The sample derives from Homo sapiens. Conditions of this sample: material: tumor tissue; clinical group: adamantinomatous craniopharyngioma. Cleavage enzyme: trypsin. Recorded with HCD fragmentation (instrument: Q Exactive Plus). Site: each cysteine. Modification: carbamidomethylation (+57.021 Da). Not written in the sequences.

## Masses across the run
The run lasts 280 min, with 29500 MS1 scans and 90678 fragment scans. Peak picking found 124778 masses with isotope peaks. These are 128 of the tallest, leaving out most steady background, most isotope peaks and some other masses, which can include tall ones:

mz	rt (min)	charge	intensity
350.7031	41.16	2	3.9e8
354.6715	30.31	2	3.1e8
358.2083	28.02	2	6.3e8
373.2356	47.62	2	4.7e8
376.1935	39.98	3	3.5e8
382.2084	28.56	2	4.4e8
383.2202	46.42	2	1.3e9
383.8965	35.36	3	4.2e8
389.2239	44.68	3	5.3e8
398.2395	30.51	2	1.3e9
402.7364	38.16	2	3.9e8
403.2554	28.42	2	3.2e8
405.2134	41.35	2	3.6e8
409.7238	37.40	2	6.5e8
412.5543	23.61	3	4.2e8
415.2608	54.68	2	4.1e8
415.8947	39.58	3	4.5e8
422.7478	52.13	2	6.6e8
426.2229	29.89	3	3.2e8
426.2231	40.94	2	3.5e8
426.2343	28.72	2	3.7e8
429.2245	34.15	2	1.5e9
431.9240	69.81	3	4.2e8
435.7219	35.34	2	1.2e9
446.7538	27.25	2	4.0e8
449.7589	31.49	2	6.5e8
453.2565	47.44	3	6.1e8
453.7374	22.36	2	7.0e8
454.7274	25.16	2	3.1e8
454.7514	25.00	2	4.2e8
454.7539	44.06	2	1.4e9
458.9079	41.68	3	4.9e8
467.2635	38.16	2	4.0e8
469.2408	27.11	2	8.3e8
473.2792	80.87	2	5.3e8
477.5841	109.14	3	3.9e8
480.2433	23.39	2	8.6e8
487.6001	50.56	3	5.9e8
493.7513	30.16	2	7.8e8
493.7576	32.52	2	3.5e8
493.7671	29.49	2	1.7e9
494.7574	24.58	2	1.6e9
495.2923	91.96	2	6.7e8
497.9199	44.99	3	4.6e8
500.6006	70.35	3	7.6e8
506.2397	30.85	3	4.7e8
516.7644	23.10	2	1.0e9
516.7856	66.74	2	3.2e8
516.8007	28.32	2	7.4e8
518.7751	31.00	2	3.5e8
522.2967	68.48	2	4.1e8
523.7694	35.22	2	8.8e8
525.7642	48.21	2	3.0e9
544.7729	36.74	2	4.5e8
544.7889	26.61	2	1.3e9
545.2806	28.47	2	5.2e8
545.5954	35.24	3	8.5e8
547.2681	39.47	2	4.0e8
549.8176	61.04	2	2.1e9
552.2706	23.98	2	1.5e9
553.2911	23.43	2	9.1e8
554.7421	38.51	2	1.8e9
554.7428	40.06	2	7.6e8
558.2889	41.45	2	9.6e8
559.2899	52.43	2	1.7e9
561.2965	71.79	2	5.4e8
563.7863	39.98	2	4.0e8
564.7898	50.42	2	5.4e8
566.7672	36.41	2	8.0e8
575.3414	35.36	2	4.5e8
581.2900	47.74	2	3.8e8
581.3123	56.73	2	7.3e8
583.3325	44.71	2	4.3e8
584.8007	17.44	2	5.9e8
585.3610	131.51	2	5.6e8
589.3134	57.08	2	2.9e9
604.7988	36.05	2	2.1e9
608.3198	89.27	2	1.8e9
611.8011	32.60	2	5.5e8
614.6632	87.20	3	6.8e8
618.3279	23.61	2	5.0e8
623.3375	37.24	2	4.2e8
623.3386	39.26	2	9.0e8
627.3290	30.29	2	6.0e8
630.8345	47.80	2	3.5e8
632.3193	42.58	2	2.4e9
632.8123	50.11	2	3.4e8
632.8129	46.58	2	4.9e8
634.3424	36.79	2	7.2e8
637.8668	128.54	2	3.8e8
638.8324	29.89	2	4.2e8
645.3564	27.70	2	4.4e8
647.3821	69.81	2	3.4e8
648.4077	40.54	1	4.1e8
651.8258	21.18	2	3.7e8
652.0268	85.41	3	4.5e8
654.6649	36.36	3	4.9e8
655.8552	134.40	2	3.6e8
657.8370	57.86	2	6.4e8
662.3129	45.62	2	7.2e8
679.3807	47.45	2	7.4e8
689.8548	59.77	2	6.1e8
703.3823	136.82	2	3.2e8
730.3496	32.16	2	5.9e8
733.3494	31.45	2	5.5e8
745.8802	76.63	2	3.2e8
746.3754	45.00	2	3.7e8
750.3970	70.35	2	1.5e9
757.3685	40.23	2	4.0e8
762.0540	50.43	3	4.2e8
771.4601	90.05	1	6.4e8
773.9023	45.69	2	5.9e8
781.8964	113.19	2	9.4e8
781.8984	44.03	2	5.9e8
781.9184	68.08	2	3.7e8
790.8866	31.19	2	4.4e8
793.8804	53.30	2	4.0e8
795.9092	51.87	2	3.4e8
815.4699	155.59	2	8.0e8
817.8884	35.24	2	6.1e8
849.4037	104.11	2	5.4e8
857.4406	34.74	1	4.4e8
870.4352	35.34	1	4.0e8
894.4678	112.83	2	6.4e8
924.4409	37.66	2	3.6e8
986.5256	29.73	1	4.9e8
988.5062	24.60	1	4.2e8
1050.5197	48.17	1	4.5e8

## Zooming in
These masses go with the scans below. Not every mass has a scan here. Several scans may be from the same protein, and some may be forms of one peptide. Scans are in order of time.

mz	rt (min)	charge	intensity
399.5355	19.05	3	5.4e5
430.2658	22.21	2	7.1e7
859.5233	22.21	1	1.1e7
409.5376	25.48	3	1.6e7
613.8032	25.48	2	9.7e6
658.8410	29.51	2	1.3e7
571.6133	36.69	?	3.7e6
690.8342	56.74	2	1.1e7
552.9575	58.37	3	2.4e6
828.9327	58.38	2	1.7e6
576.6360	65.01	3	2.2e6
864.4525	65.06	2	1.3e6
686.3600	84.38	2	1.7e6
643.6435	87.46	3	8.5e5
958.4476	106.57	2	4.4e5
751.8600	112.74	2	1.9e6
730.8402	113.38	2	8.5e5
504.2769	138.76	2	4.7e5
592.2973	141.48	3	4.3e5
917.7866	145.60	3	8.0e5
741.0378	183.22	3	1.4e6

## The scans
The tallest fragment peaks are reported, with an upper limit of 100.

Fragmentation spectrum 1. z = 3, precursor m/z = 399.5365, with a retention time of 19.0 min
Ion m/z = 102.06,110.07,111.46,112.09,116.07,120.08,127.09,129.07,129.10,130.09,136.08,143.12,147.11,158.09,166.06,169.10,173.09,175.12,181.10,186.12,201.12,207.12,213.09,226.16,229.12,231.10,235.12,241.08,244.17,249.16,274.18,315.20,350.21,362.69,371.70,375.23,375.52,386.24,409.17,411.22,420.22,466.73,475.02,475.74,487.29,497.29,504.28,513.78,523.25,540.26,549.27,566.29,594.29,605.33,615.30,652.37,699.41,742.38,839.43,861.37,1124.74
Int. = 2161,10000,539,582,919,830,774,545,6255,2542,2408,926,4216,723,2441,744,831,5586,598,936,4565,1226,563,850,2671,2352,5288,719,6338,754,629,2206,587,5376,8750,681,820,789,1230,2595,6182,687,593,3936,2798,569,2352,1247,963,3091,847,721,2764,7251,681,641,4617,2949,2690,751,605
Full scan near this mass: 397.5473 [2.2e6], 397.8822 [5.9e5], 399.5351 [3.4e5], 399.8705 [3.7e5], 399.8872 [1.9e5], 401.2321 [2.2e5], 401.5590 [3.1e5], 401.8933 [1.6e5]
Match: VEEPHTETVR
Confidence: 99%
Source protein: Alpha-2-macroglobulin (A2M, P01023)
Assignments: 102.06 = imm E | 110.07 = imm H | 112.09 = imm R-NH3 | 158.09 = y(1)-NH3 | 175.12 = y(1) | 201.12 = a(2) | 207.12 = internal-PH-CO | 213.09 = internal-TE-H2O | 229.12 = b(2) | 231.10 = internal-TE | 235.12 = internal-PH | 274.18 = y(2) | 362.69 = y(6)-H2O 2+ | 371.70 = y(6) 2+ | 375.23 = y(3) | 411.22 = y(7)-H2O 2+ | 420.22 = y(7) 2+ | 475.74 = y(8)-H2O 2+ | 504.28 = y(4) | 540.26 = y(9)-H2O 2+ | 549.27 = y(9) 2+ | 605.33 = y(5) | 742.38 = y(6) | 839.43 = y(7)

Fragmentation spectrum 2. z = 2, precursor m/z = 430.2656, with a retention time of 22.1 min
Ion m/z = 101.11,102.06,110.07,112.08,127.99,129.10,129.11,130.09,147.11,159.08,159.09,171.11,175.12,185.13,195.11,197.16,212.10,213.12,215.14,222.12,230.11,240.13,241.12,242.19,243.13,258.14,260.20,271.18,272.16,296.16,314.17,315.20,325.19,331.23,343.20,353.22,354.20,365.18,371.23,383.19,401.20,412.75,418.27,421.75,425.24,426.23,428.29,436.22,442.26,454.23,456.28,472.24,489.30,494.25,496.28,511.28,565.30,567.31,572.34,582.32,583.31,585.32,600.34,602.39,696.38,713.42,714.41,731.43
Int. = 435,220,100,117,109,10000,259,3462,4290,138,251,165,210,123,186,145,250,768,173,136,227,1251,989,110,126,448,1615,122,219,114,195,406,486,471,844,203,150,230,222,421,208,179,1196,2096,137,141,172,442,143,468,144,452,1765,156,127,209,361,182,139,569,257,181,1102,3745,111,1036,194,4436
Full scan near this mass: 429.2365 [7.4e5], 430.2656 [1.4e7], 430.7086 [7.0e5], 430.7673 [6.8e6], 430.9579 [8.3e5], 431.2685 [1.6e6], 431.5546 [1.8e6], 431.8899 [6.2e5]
Match: KELASALK
Confidence: 99%
Source protein: Annexin A2 (ANXA2, P07355) (or a close relative)
Assignments: 101.11 = a(1) | 102.06 = imm E | 129.10 = y(1)-H2O | 130.09 = y(1)-NH3 | 147.11 = y(1) | 159.08 = internal-AS | 185.13 = internal-LA | 212.10 = internal-ASA-H2O | 213.12 = b(4)-NH3 2+ | 215.14 = internal-EL-CO | 230.11 = internal-ASA | 240.13 = b(2)-H2O | 241.12 = b(2)-NH3 | 242.19 = y(2)-H2O | 243.13 = internal-EL | 258.14 = b(2) | 260.20 = y(2) | 272.16 = internal-LAS | 296.16 = internal-ELA-H2O | 314.17 = internal-ELA | 331.23 = y(3) | 343.20 = internal-LASA | 353.22 = b(3)-H2O | 354.20 = b(3)-NH3 | 371.23 = b(3) | 401.20 = internal-ELAS | 418.27 = y(4) | 421.75 = p-NH3 2+ | 425.24 = b(4)-NH3 | 442.26 = b(4) | 489.30 = y(5) | 511.28 = b(5)-H2O | 572.34 = a(6) | 582.32 = b(6)-H2O | 583.31 = b(6)-NH3 | 600.34 = b(6) | 602.39 = y(6) | 713.42 = b(7) | 731.43 = y(7)

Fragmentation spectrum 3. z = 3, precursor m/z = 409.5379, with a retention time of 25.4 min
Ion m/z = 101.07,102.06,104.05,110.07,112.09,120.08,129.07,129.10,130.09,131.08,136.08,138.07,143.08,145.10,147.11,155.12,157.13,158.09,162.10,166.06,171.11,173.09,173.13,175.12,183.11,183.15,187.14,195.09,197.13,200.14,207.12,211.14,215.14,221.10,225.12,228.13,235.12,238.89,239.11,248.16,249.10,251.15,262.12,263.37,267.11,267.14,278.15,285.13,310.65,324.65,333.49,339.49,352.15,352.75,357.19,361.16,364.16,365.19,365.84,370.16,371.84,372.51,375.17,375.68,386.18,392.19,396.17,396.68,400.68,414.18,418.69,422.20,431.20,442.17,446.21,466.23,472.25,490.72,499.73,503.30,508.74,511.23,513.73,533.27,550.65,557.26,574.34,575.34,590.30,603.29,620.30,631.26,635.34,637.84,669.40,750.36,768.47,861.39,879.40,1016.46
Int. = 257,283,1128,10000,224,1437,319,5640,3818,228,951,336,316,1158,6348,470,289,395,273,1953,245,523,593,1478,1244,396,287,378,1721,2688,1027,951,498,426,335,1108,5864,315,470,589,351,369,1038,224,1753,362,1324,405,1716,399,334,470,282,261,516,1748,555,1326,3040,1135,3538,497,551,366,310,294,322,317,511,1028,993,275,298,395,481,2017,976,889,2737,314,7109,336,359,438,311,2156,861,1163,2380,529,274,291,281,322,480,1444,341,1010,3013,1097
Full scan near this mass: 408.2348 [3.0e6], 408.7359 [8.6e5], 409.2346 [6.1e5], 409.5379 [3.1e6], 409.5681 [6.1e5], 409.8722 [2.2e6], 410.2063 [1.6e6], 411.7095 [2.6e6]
Match: IPHEFHTSMK
Confidence: 99%
Source protein: Synemin (SYNM, O15061)
Assignments: 102.06 = imm E | 104.05 = imm M | 110.07 = imm H | 120.08 = imm F | 129.10 = y(1)-H2O | 130.09 = y(1)-NH3 | 147.11 = y(1) | 183.15 = a(2) | 207.12 = internal-PH-CO | 211.14 = b(2) | 221.10 = internal-HT-H2O | 235.12 = internal-PH | 239.11 = internal-HT | 249.10 = internal-HE-H2O | 267.11 = internal-HE | 278.15 = y(2) | 285.13 = internal-FH | 339.49 = y(8) 3+ | 364.16 = internal-PHE | 365.19 = y(3) | 371.84 = y(9) 3+ | 375.68 = y(6) 2+ | 386.18 = internal-FHT | 396.17 = internal-HEF-H2O | 414.18 = internal-HEF | 431.20 = y(7)-H2O 2+ | 466.23 = y(4) | 499.73 = y(8)-H2O 2+ | 508.74 = y(8) 2+ | 511.23 = internal-PHEF | 557.26 = y(9) 2+ | 603.29 = y(5) | 750.36 = y(6) | 861.39 = y(7)-H2O | 879.40 = y(7) | 1016.46 = y(8)

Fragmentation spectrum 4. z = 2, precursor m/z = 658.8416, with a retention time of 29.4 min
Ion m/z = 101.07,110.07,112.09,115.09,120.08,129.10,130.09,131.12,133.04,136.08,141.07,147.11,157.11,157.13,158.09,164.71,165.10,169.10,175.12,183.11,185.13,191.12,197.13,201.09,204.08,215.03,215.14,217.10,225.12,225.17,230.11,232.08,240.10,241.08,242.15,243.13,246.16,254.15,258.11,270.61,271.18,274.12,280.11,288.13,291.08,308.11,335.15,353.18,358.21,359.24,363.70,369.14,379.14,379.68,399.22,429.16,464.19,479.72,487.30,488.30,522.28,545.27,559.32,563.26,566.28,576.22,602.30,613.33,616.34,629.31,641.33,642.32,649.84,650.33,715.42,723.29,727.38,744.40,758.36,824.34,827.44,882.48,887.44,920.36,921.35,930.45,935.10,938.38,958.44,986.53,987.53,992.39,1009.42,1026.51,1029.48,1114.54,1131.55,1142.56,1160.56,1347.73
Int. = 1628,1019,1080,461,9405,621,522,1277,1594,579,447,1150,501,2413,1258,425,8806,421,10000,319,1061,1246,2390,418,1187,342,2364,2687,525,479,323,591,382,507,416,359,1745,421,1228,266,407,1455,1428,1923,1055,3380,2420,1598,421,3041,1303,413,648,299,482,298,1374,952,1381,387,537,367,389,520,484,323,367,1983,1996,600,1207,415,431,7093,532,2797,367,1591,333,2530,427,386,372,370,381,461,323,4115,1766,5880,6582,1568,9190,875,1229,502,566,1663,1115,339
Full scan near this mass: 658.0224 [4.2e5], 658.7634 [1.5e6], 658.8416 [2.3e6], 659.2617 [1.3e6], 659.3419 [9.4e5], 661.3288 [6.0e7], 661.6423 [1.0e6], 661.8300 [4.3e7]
Match: RLCAQEAEALR
Confidence: 99%
Source protein: Synemin (SYNM, O15061)
Assignments: 101.07 = imm Q | 112.09 = imm R-NH3 | 133.04 = imm C(cam) | 157.11 = y(1)-H2O | 158.09 = y(1)-NH3 | 175.12 = y(1) | 271.18 = y(2)-NH3 | 359.24 = y(3) | 379.68 = b(6) 2+ | 479.72 = b(8) 2+ | 559.32 = y(5) | 563.26 = b(10)-NH3 2+ | 629.31 = b(5) | 649.84 = p-H2O 2+ | 650.33 = p-NH3 2+ | 758.36 = b(6) | 887.44 = y(8) | 930.45 = a(8) | 958.44 = b(8) | 1029.48 = b(9) | 1142.56 = b(10) | 1160.56 = y(10)

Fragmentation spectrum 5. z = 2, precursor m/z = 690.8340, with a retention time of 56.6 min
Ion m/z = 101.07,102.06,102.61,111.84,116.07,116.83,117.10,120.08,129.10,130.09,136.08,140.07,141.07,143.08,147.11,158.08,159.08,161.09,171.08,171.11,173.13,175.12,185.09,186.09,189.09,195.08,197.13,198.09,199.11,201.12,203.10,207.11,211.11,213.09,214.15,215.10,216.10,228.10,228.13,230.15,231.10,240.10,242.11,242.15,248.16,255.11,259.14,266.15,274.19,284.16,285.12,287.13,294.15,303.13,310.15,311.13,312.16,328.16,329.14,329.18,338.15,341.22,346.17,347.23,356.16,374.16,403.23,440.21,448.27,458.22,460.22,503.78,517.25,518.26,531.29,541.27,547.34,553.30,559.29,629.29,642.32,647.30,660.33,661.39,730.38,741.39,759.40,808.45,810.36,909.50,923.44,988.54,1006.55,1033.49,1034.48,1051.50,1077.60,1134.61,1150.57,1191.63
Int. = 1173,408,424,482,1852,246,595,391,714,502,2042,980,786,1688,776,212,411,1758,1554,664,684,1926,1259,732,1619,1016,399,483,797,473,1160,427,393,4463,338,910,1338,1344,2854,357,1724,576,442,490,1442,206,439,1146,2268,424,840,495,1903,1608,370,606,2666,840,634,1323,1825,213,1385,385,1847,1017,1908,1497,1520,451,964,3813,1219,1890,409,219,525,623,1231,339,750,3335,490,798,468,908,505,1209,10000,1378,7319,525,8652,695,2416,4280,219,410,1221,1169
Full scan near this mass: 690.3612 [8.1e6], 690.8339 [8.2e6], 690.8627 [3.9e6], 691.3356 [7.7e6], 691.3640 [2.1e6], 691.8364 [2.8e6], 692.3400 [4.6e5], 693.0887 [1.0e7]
Match: ETVQLYEDEVR
Confidence: 99%
Source protein: Synemin (SYNM, O15061)
Assignments: 101.07 = imm Q | 102.06 = a(1) | 136.08 = imm Y | 173.13 = internal-TV-CO | 175.12 = y(1) | 201.12 = internal-TV | 203.10 = a(2) | 213.09 = b(2)-H2O | 214.15 = internal-QL-CO | 228.13 = internal-VQ | 231.10 = b(2) | 242.15 = internal-QL | 274.19 = y(2) | 312.16 = b(3)-H2O | 329.18 = internal-TVQ | 341.22 = internal-VQL | 403.23 = y(3) | 440.21 = b(4)-H2O | 458.22 = b(4) | 517.25 = y(8)-H2O 2+ | 518.26 = y(4) | 553.30 = b(5)-H2O | 629.29 = y(5)-H2O | 647.30 = y(5) | 810.36 = y(6) | 923.44 = y(7) | 1033.49 = y(8)-H2O | 1034.48 = y(8)-NH3 | 1051.50 = y(8) | 1150.57 = y(9)
Probable second peptide in the scan: STGGAPTFNVTVTK (2+, m/z 690.36): 147.11 = y(1) | 189.09 = b(2) | 248.16 = y(2) | 303.13 = b(4) | 347.23 = y(3) | 374.16 = b(5) | 448.27 = y(4) | 547.34 = y(5) | 661.39 = y(6) | 808.45 = y(7) | 909.50 = y(8) | 1006.55 = y(9) | 1077.60 = y(10) | 1134.61 = y(11) | 1191.63 = y(12)

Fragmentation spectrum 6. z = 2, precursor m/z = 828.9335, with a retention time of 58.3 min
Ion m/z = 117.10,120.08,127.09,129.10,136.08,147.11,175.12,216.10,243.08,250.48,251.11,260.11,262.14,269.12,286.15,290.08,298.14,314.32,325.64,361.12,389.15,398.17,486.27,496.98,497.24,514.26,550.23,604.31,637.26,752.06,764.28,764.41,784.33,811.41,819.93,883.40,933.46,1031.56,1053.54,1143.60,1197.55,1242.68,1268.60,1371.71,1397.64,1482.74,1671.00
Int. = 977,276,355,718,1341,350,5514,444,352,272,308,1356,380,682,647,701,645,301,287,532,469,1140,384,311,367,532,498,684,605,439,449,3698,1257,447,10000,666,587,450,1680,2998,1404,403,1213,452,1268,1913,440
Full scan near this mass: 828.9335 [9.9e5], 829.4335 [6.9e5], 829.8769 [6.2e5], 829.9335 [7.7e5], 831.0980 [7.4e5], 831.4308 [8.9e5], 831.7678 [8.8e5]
Match: EREVPISLEVSQDR
Confidence: 99%
Source protein: Synemin (SYNM, O15061)
Assignments: 175.12 = y(1) | 216.10 = internal-SQ | 269.12 = b(2)-NH3 | 286.15 = b(2) | 398.17 = b(3)-NH3 | 486.27 = a(4) | 497.24 = b(4)-NH3 | 514.26 = b(4) | 604.31 = y(5) | 764.41 = y(13) 2+ | 819.93 = p-H2O 2+ | 933.46 = y(8) | 1053.54 = b(9) | 1143.60 = y(10) | 1242.68 = y(11) | 1371.71 = y(12) | 1482.74 = b(13)
Probable second peptide in the scan: VCEAGSGLVFSCQDK (2+, m/z 828.87): 147.11 = y(1) | 260.11 = b(2) | 262.14 = y(2) | 389.15 = b(3) | 550.23 = y(4) | 637.26 = y(5) | 784.33 = y(6) | 883.40 = y(7) | 1197.55 = y(11) | 1268.60 = y(12) | 1397.64 = y(13)

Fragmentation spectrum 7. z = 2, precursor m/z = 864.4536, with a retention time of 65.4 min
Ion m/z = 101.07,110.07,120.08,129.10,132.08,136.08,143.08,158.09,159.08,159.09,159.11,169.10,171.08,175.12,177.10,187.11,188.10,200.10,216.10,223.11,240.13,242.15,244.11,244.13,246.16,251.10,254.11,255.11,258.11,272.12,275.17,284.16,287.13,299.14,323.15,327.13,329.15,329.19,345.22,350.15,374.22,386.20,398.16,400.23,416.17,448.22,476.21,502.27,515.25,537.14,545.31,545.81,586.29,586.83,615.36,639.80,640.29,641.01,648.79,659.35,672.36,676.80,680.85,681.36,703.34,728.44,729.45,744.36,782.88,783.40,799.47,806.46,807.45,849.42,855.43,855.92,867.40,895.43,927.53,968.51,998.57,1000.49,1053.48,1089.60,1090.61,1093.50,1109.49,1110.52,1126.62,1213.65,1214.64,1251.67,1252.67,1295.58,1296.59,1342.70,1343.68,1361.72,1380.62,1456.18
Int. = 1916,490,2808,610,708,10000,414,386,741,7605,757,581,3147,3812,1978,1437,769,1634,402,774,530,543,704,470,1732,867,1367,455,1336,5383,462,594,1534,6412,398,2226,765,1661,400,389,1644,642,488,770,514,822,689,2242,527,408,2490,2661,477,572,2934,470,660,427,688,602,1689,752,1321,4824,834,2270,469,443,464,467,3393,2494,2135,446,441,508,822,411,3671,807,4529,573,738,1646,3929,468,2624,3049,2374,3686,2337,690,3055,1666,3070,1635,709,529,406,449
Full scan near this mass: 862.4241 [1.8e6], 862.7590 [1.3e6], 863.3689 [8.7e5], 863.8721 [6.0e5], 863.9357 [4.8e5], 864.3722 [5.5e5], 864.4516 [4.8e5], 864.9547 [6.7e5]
Match: VSAQESQAQAILQQAR
Confidence: 99%
Source protein: Collagen alpha-1(V) chain (COL5A1, P20908)
Assignments: 101.07 = imm Q | 158.09 = y(1)-NH3 | 159.11 = a(2) | 169.10 = b(2)-H2O | 175.12 = y(1) | 187.11 = b(2) | 240.13 = b(3)-H2O | 246.16 = y(2) | 287.13 = internal-SAQ | 329.15 = internal-AQE | 374.22 = y(3) | 386.20 = b(4) | 502.27 = y(4) | 515.25 = b(5) | 615.36 = y(5) | 728.44 = y(6) | 799.47 = y(7) | 927.53 = y(8) | 998.57 = y(9) | 1126.62 = y(10) | 1213.65 = y(11) | 1342.70 = y(12)

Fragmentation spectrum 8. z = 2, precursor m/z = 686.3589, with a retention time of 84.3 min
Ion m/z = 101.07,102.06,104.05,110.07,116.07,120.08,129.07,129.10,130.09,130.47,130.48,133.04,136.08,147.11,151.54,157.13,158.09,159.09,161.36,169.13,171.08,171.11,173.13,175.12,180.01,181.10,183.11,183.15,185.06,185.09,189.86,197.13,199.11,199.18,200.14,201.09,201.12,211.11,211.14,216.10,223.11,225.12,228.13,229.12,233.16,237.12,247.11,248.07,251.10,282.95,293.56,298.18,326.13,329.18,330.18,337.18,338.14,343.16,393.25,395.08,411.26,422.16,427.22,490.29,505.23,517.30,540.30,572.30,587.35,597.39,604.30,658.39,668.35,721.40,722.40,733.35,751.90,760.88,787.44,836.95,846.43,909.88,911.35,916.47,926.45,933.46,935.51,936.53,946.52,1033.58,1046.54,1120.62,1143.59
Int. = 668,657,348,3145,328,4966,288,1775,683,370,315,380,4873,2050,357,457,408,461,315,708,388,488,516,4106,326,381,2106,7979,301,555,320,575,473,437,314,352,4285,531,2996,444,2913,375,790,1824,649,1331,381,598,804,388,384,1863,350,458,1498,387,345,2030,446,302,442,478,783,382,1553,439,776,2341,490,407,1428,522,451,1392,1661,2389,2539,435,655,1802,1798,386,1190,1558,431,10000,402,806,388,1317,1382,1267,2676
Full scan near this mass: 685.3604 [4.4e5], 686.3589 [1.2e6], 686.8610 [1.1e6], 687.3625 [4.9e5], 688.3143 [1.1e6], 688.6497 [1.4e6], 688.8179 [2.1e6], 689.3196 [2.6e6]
Against scan 6, this peptide measures about 285.15 Da lighter. Shared peaks include scan 6's y(1), y(5), y(8) and y(10). Moved by the same mass: that scan's b(4) to 229.12 (b(2) here).
Match: EVPISLEVSQDR
Confidence: 99%
Source protein: Synemin (SYNM, O15061)
Assignments: 101.07 = imm Q | 102.06 = a(1) | 158.09 = y(1)-NH3 | 175.12 = y(1) | 201.12 = a(2) | 211.11 = b(2)-H2O | 229.12 = b(2) | 298.18 = a(3) | 505.23 = y(4) | 540.30 = internal-PISLE | 572.30 = y(10) 2+ | 604.30 = y(5) | 733.35 = y(6) | 846.43 = y(7) | 933.46 = y(8) | 1046.54 = y(9) | 1143.59 = y(10)

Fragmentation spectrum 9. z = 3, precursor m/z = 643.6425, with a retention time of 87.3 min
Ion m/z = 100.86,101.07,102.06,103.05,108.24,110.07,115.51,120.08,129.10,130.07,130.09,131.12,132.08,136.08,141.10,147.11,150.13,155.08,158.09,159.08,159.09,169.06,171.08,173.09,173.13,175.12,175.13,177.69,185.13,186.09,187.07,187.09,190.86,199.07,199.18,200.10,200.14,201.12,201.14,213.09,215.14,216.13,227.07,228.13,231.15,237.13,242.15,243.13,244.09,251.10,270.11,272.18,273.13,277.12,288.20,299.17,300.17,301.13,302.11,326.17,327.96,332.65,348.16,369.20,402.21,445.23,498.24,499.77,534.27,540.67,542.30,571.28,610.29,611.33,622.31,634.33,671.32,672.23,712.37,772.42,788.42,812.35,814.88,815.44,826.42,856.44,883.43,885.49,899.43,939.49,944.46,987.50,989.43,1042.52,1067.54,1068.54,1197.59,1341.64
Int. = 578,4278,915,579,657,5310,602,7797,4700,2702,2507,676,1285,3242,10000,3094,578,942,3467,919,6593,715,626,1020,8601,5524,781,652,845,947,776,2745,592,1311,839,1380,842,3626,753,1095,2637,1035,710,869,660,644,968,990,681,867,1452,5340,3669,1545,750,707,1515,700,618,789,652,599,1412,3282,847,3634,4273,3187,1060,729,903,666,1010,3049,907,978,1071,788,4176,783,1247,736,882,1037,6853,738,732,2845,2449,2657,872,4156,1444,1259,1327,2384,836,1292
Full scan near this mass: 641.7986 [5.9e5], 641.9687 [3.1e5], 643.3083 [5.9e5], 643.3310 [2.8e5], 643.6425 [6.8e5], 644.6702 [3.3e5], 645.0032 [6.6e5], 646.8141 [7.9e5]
Match: LWDTASGEELNTLEGHR selected as M+1
Confidence: 99%
Source protein: Dynein assembly factor with WD repeat domains 1 (DAW1, Q8N136)
Assignments: 102.06 = imm E | 110.07 = imm H | 158.09 = y(1)-NH3 | 159.09 = imm W | 175.12 = y(1) | 272.18 = a(2) | 300.17 = b(2) | 369.20 = y(3) | 498.24 = y(4) | 611.33 = y(5) | 671.32 = y(12) 2+ | 712.37 = y(6) | 814.88 = y(15) 2+ | 826.42 = y(7) | 939.49 = y(8) | 989.43 = b(9) | 1068.54 = y(9) | 1197.59 = y(10) | 1341.64 = y(12)

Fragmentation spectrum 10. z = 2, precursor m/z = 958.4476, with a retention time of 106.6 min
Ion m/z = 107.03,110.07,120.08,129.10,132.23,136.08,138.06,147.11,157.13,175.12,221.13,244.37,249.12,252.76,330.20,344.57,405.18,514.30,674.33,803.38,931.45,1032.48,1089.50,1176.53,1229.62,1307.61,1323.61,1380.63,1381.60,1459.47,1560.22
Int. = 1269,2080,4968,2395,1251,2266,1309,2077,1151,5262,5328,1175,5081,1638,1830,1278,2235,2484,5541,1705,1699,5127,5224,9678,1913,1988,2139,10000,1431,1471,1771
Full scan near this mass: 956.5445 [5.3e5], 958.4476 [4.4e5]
Match: TFSSLGFSGTQECPELR
Confidence: 99%
Source protein: Cytochrome P450 20A1 (CYP20A1, Q6UW02)
Assignments: 120.08 = imm F | 175.12 = y(1) | 221.13 = a(2) | 249.12 = b(2) | 405.18 = b(4)-H2O | 514.30 = y(4) | 674.33 = y(5) | 803.38 = y(6) | 1032.48 = y(8) | 1089.50 = y(9) | 1176.53 = y(10) | 1323.61 = y(11) | 1380.63 = y(12)

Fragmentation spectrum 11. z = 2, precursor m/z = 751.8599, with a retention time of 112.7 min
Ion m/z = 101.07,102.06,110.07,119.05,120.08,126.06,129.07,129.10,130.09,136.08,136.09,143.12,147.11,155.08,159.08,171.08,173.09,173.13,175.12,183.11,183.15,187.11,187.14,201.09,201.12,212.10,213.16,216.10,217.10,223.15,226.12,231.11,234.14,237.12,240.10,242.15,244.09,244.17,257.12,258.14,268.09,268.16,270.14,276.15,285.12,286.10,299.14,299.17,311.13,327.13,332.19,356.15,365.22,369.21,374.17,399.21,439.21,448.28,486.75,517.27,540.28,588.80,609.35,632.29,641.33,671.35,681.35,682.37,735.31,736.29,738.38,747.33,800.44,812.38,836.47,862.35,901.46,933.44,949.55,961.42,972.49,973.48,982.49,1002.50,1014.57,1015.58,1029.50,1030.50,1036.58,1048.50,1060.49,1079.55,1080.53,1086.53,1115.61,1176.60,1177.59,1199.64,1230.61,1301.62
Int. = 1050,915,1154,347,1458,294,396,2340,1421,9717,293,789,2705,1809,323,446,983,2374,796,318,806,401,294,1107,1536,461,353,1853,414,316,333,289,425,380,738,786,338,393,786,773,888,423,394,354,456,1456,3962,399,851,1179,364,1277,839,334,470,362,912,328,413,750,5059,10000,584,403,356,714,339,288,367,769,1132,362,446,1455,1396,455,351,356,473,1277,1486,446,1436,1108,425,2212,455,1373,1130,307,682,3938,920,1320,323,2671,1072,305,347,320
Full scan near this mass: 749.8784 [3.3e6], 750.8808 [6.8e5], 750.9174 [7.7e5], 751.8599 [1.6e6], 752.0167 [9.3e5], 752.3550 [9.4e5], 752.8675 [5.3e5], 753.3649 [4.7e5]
Match: YYPPGIMLEYEK
Confidence: 90%
Source protein: Dynein assembly factor with WD repeat domains 1 (DAW1, Q8N136)
Assignments: 102.06 = imm E | 129.10 = y(1)-H2O | 130.09 = y(1)-NH3 | 136.08 = imm Y | 147.11 = y(1) | 155.08 = internal-PG | 258.14 = y(2)-H2O | 268.16 = internal-PGI | 276.15 = y(2) | 299.14 = a(2) | 327.13 = b(2) | 365.22 = internal-PPGI | 399.21 = internal-PGIM | 439.21 = y(3) | 540.28 = y(9) 2+ | 588.80 = y(10) 2+ | 609.35 = internal-PPGIML | 641.33 = internal-PGIMLE | 681.35 = y(5) | 812.38 = y(6) | 982.49 = y(8) | 1079.55 = y(9) | 1176.60 = y(10)

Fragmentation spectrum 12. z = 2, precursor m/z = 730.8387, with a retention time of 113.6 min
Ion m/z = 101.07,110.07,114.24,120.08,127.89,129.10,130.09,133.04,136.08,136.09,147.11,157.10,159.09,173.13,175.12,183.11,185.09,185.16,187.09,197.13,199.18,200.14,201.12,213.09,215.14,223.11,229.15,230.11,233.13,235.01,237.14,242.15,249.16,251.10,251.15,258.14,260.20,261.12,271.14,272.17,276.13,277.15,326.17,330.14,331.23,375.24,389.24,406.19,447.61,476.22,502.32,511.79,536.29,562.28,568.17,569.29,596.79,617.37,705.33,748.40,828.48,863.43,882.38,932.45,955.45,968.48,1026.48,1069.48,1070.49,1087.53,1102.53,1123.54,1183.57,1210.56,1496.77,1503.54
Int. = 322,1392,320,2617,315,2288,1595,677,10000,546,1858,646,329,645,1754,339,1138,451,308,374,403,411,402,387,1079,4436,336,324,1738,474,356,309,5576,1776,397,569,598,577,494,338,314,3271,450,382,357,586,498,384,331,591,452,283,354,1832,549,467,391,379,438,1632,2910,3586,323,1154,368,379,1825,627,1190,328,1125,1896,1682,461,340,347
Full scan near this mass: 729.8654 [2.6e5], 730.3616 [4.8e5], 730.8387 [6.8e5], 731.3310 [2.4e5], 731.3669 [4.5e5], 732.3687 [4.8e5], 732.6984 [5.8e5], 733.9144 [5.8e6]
Match: SYSPYDMLESIR
Confidence: 99%
Source protein: Annexin A2 (ANXA2, P07355) (or a close relative)
Assignments: 136.08 = imm Y | 175.12 = y(1) | 223.11 = a(2) | 251.10 = b(2) | 375.24 = y(3) | 562.28 = y(9) 2+ | 596.79 = y(10)-H2O 2+ | 617.37 = y(5) | 748.40 = y(6) | 863.43 = y(7) | 1123.54 = y(9)
Probable second peptide in the scan: IYIDCYEIIEK (2+, m/z 729.86): 147.11 = y(1) | 277.15 = b(2) | 389.24 = y(3) | 502.32 = y(4) | 1069.48 = y(8) | 1070.49 = b(8) | 1183.57 = b(9)

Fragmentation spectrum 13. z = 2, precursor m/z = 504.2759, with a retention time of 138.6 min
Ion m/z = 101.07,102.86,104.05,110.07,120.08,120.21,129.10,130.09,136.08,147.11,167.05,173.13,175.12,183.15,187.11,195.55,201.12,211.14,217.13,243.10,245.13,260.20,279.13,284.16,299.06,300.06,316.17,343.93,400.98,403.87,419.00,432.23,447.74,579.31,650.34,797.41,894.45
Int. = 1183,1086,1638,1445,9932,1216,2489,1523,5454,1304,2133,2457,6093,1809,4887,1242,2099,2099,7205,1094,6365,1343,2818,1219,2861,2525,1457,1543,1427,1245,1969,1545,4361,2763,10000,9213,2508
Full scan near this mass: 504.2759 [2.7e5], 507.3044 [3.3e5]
Match: IPFAFWAR
Confidence: 99%
Source protein: Melanoma-associated antigen D4 (MAGED4, Q96JG8)
Assignments: 120.08 = imm F | 175.12 = y(1) | 183.15 = a(2) | 211.14 = b(2) | 217.13 = internal-PF-CO | 245.13 = internal-PF | 432.23 = y(3) | 447.74 = y(7) 2+ | 579.31 = y(4) | 650.34 = y(5) | 797.41 = y(6) | 894.45 = y(7)

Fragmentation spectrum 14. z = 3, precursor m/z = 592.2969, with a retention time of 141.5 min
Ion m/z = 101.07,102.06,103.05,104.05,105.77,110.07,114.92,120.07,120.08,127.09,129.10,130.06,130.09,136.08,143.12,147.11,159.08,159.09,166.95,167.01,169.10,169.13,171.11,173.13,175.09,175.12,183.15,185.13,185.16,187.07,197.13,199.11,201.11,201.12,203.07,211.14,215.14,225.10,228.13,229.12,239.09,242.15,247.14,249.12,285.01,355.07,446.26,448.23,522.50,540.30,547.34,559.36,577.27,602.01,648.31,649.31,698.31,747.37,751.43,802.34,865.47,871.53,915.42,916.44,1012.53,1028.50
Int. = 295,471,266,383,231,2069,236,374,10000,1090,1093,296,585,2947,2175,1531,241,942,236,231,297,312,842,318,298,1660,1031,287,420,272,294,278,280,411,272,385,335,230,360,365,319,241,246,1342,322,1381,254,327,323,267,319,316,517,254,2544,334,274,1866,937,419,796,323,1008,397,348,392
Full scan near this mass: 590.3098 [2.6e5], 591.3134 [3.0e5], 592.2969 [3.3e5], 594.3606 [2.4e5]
Match: EVHDSYALLVAESWR
Confidence: 99%
Source protein: Synemin (SYNM, O15061)
Assignments: 102.06 = a(1) | 110.07 = imm H | 136.08 = imm Y | 159.09 = imm W | 175.12 = y(1) | 201.12 = a(2) | 229.12 = b(2) | 448.23 = y(3) | 577.27 = y(4) | 648.31 = y(5) | 747.37 = y(6) | 802.34 = b(7) | 915.42 = b(8) | 1028.50 = b(9)

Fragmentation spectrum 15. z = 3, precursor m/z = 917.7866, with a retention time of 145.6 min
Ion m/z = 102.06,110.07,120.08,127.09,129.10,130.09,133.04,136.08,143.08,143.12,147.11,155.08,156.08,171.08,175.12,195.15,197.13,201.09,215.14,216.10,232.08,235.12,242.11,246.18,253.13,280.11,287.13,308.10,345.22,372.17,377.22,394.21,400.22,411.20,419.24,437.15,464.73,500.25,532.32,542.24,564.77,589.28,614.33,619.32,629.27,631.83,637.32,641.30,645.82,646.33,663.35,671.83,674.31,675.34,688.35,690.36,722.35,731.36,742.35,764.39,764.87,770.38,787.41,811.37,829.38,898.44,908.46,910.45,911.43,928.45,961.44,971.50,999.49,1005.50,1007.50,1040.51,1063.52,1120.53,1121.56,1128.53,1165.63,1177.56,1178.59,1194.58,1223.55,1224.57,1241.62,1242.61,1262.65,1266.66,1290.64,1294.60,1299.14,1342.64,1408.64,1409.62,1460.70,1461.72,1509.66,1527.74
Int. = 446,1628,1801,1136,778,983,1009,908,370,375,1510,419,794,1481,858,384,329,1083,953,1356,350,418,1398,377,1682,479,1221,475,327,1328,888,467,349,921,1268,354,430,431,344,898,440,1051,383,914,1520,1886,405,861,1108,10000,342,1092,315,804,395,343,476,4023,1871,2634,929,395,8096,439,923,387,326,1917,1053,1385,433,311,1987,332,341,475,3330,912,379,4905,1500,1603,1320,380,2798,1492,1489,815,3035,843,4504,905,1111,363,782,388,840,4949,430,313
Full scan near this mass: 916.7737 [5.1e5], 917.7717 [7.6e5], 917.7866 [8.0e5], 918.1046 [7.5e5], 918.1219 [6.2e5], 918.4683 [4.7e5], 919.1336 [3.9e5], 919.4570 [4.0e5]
Match: GPP[Oxidation]GRP[Oxidation]GLP[Oxidation]GADGLP[Oxidation]GP[Oxidation]P[Oxidation]GTMLMLPFR
Confidence: 35%
Other possibilities: none of these (65%)
Source protein: Collagen alpha-1(V) chain (COL5A1, P20908) (or a close relative), if the peptide is right
Assignments: 120.08 = imm F | 127.09 = a(2) | 155.08 = b(2) | 175.12 = y(1) | 242.11 = internal-P[Oxidation]GA | 419.24 = y(3) | 532.32 = y(4) | 589.28 = b(13) 2+ | 637.32 = b(14)-NH3 2+ | 645.82 = b(14) 2+ | 646.33 = y(11) 2+ | 663.35 = y(5) | 722.35 = b(16)-NH3 2+ | 731.36 = y(13) 2+ | 1005.50 = b(11) | 1120.53 = b(12) | 1177.56 = b(13) | 1178.59 = y(10) | 1242.61 = y(24) 2+ | 1262.65 = a(14) | 1290.64 = b(14) | 1299.14 = y(25) 2+ | 1460.70 = b(16) | 1461.72 = y(13)

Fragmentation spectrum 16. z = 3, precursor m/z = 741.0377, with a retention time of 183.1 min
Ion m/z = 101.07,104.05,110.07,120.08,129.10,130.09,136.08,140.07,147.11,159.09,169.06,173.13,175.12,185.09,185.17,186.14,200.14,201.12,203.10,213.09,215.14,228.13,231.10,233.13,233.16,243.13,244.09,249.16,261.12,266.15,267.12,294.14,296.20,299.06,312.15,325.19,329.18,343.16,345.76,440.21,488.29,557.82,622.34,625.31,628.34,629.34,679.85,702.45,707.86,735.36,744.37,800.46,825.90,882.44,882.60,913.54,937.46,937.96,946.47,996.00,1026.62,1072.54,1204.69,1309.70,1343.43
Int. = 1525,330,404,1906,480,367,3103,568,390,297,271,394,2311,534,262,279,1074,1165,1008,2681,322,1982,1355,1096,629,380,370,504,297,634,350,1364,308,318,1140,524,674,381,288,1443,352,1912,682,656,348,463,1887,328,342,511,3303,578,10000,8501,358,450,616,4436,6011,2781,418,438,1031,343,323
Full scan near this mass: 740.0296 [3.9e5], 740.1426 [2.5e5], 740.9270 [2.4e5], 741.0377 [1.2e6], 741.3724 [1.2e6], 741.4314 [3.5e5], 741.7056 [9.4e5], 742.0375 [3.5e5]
Match: ETVQLYEDEVRELEEALR
Confidence: 99%
Source protein: Synemin (SYNM, O15061)
Assignments: 101.07 = imm Q | 136.08 = imm Y | 173.13 = internal-TV-CO | 175.12 = y(1) | 200.14 = internal-VQ-CO | 201.12 = internal-TV | 203.10 = a(2) | 213.09 = b(2)-H2O | 215.14 = internal-EL-CO | 228.13 = internal-VQ | 231.10 = b(2) | 243.13 = internal-EL | 312.15 = b(3)-H2O | 329.18 = internal-TVQ | 440.21 = b(4)-H2O | 488.29 = y(4) | 557.82 = y(9) 2+ | 622.34 = y(10) 2+ | 679.85 = y(11) 2+ | 735.36 = p-NH3 3+ | 744.37 = y(12) 2+ | 825.90 = y(13) 2+ | 882.44 = y(14) 2+ | 937.46 = y(15)-H2O 2+ | 937.96 = y(15)-NH3 2+ | 946.47 = y(15) 2+ | 996.00 = y(16) 2+

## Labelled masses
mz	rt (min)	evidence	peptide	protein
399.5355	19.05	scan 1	VEEPHTETVR	A2M
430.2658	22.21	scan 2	KELASALK	ANXA2 (or a close relative)
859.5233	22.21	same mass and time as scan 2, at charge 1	KELASALK	ANXA2 (or a close relative)
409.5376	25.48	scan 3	IPHEFHTSMK	SYNM
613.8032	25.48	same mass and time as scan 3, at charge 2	IPHEFHTSMK	SYNM
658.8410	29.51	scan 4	RLCAQEAEALR	SYNM
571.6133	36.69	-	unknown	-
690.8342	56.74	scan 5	ETVQLYEDEVR	SYNM
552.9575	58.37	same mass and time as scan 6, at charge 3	EREVPISLEVSQDR	SYNM
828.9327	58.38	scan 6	EREVPISLEVSQDR	SYNM
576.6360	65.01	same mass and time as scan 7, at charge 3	VSAQESQAQAILQQAR	COL5A1
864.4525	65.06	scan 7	VSAQESQAQAILQQAR	COL5A1
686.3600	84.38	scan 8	EVPISLEVSQDR	SYNM
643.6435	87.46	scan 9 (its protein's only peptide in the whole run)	LWDTASGEELNTLEGHR selected as M+1	DAW1 (rests on one peptide)
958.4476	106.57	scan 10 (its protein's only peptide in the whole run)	TFSSLGFSGTQECPELR	CYP20A1 (rests on one peptide)
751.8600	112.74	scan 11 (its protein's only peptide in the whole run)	YYPPGIMLEYEK	DAW1 (rests on one peptide)
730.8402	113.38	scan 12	SYSPYDMLESIR	ANXA2 (or a close relative)
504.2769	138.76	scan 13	IPFAFWAR	MAGED4
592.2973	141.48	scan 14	EVHDSYALLVAESWR	SYNM
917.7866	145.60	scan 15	GPP[Oxidation]GRP[Oxidation]GLP[Oxidation]GADGLP[Oxidation]GP[Oxidation]P[Oxidation]GTMLMLPFR (only a guess)	COL5A1 (or a close relative), if the peptide is right
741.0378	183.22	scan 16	ETVQLYEDEVRELEEALR	SYNM

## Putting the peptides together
- Scans 2 and 12: 2 peptides of Annexin A2 (ANXA2, P07355). These scans cover residues 81-88 and 234-245 of its 339 residues. Each could also come from a close relative.
- Scans 3, 4, 5, 6, 8, 14 and 16: 7 peptides of Synemin (SYNM, O15061). These scans cover residues 182-214, 228-238, 574-587 and 929-938 of its 1565 residues.
- Scans 9 and 11: 2 peptides of Dynein assembly factor with WD repeat domains 1 (DAW1, Q8N136). These scans cover residues 10-21 and 118-134 of its 415 residues.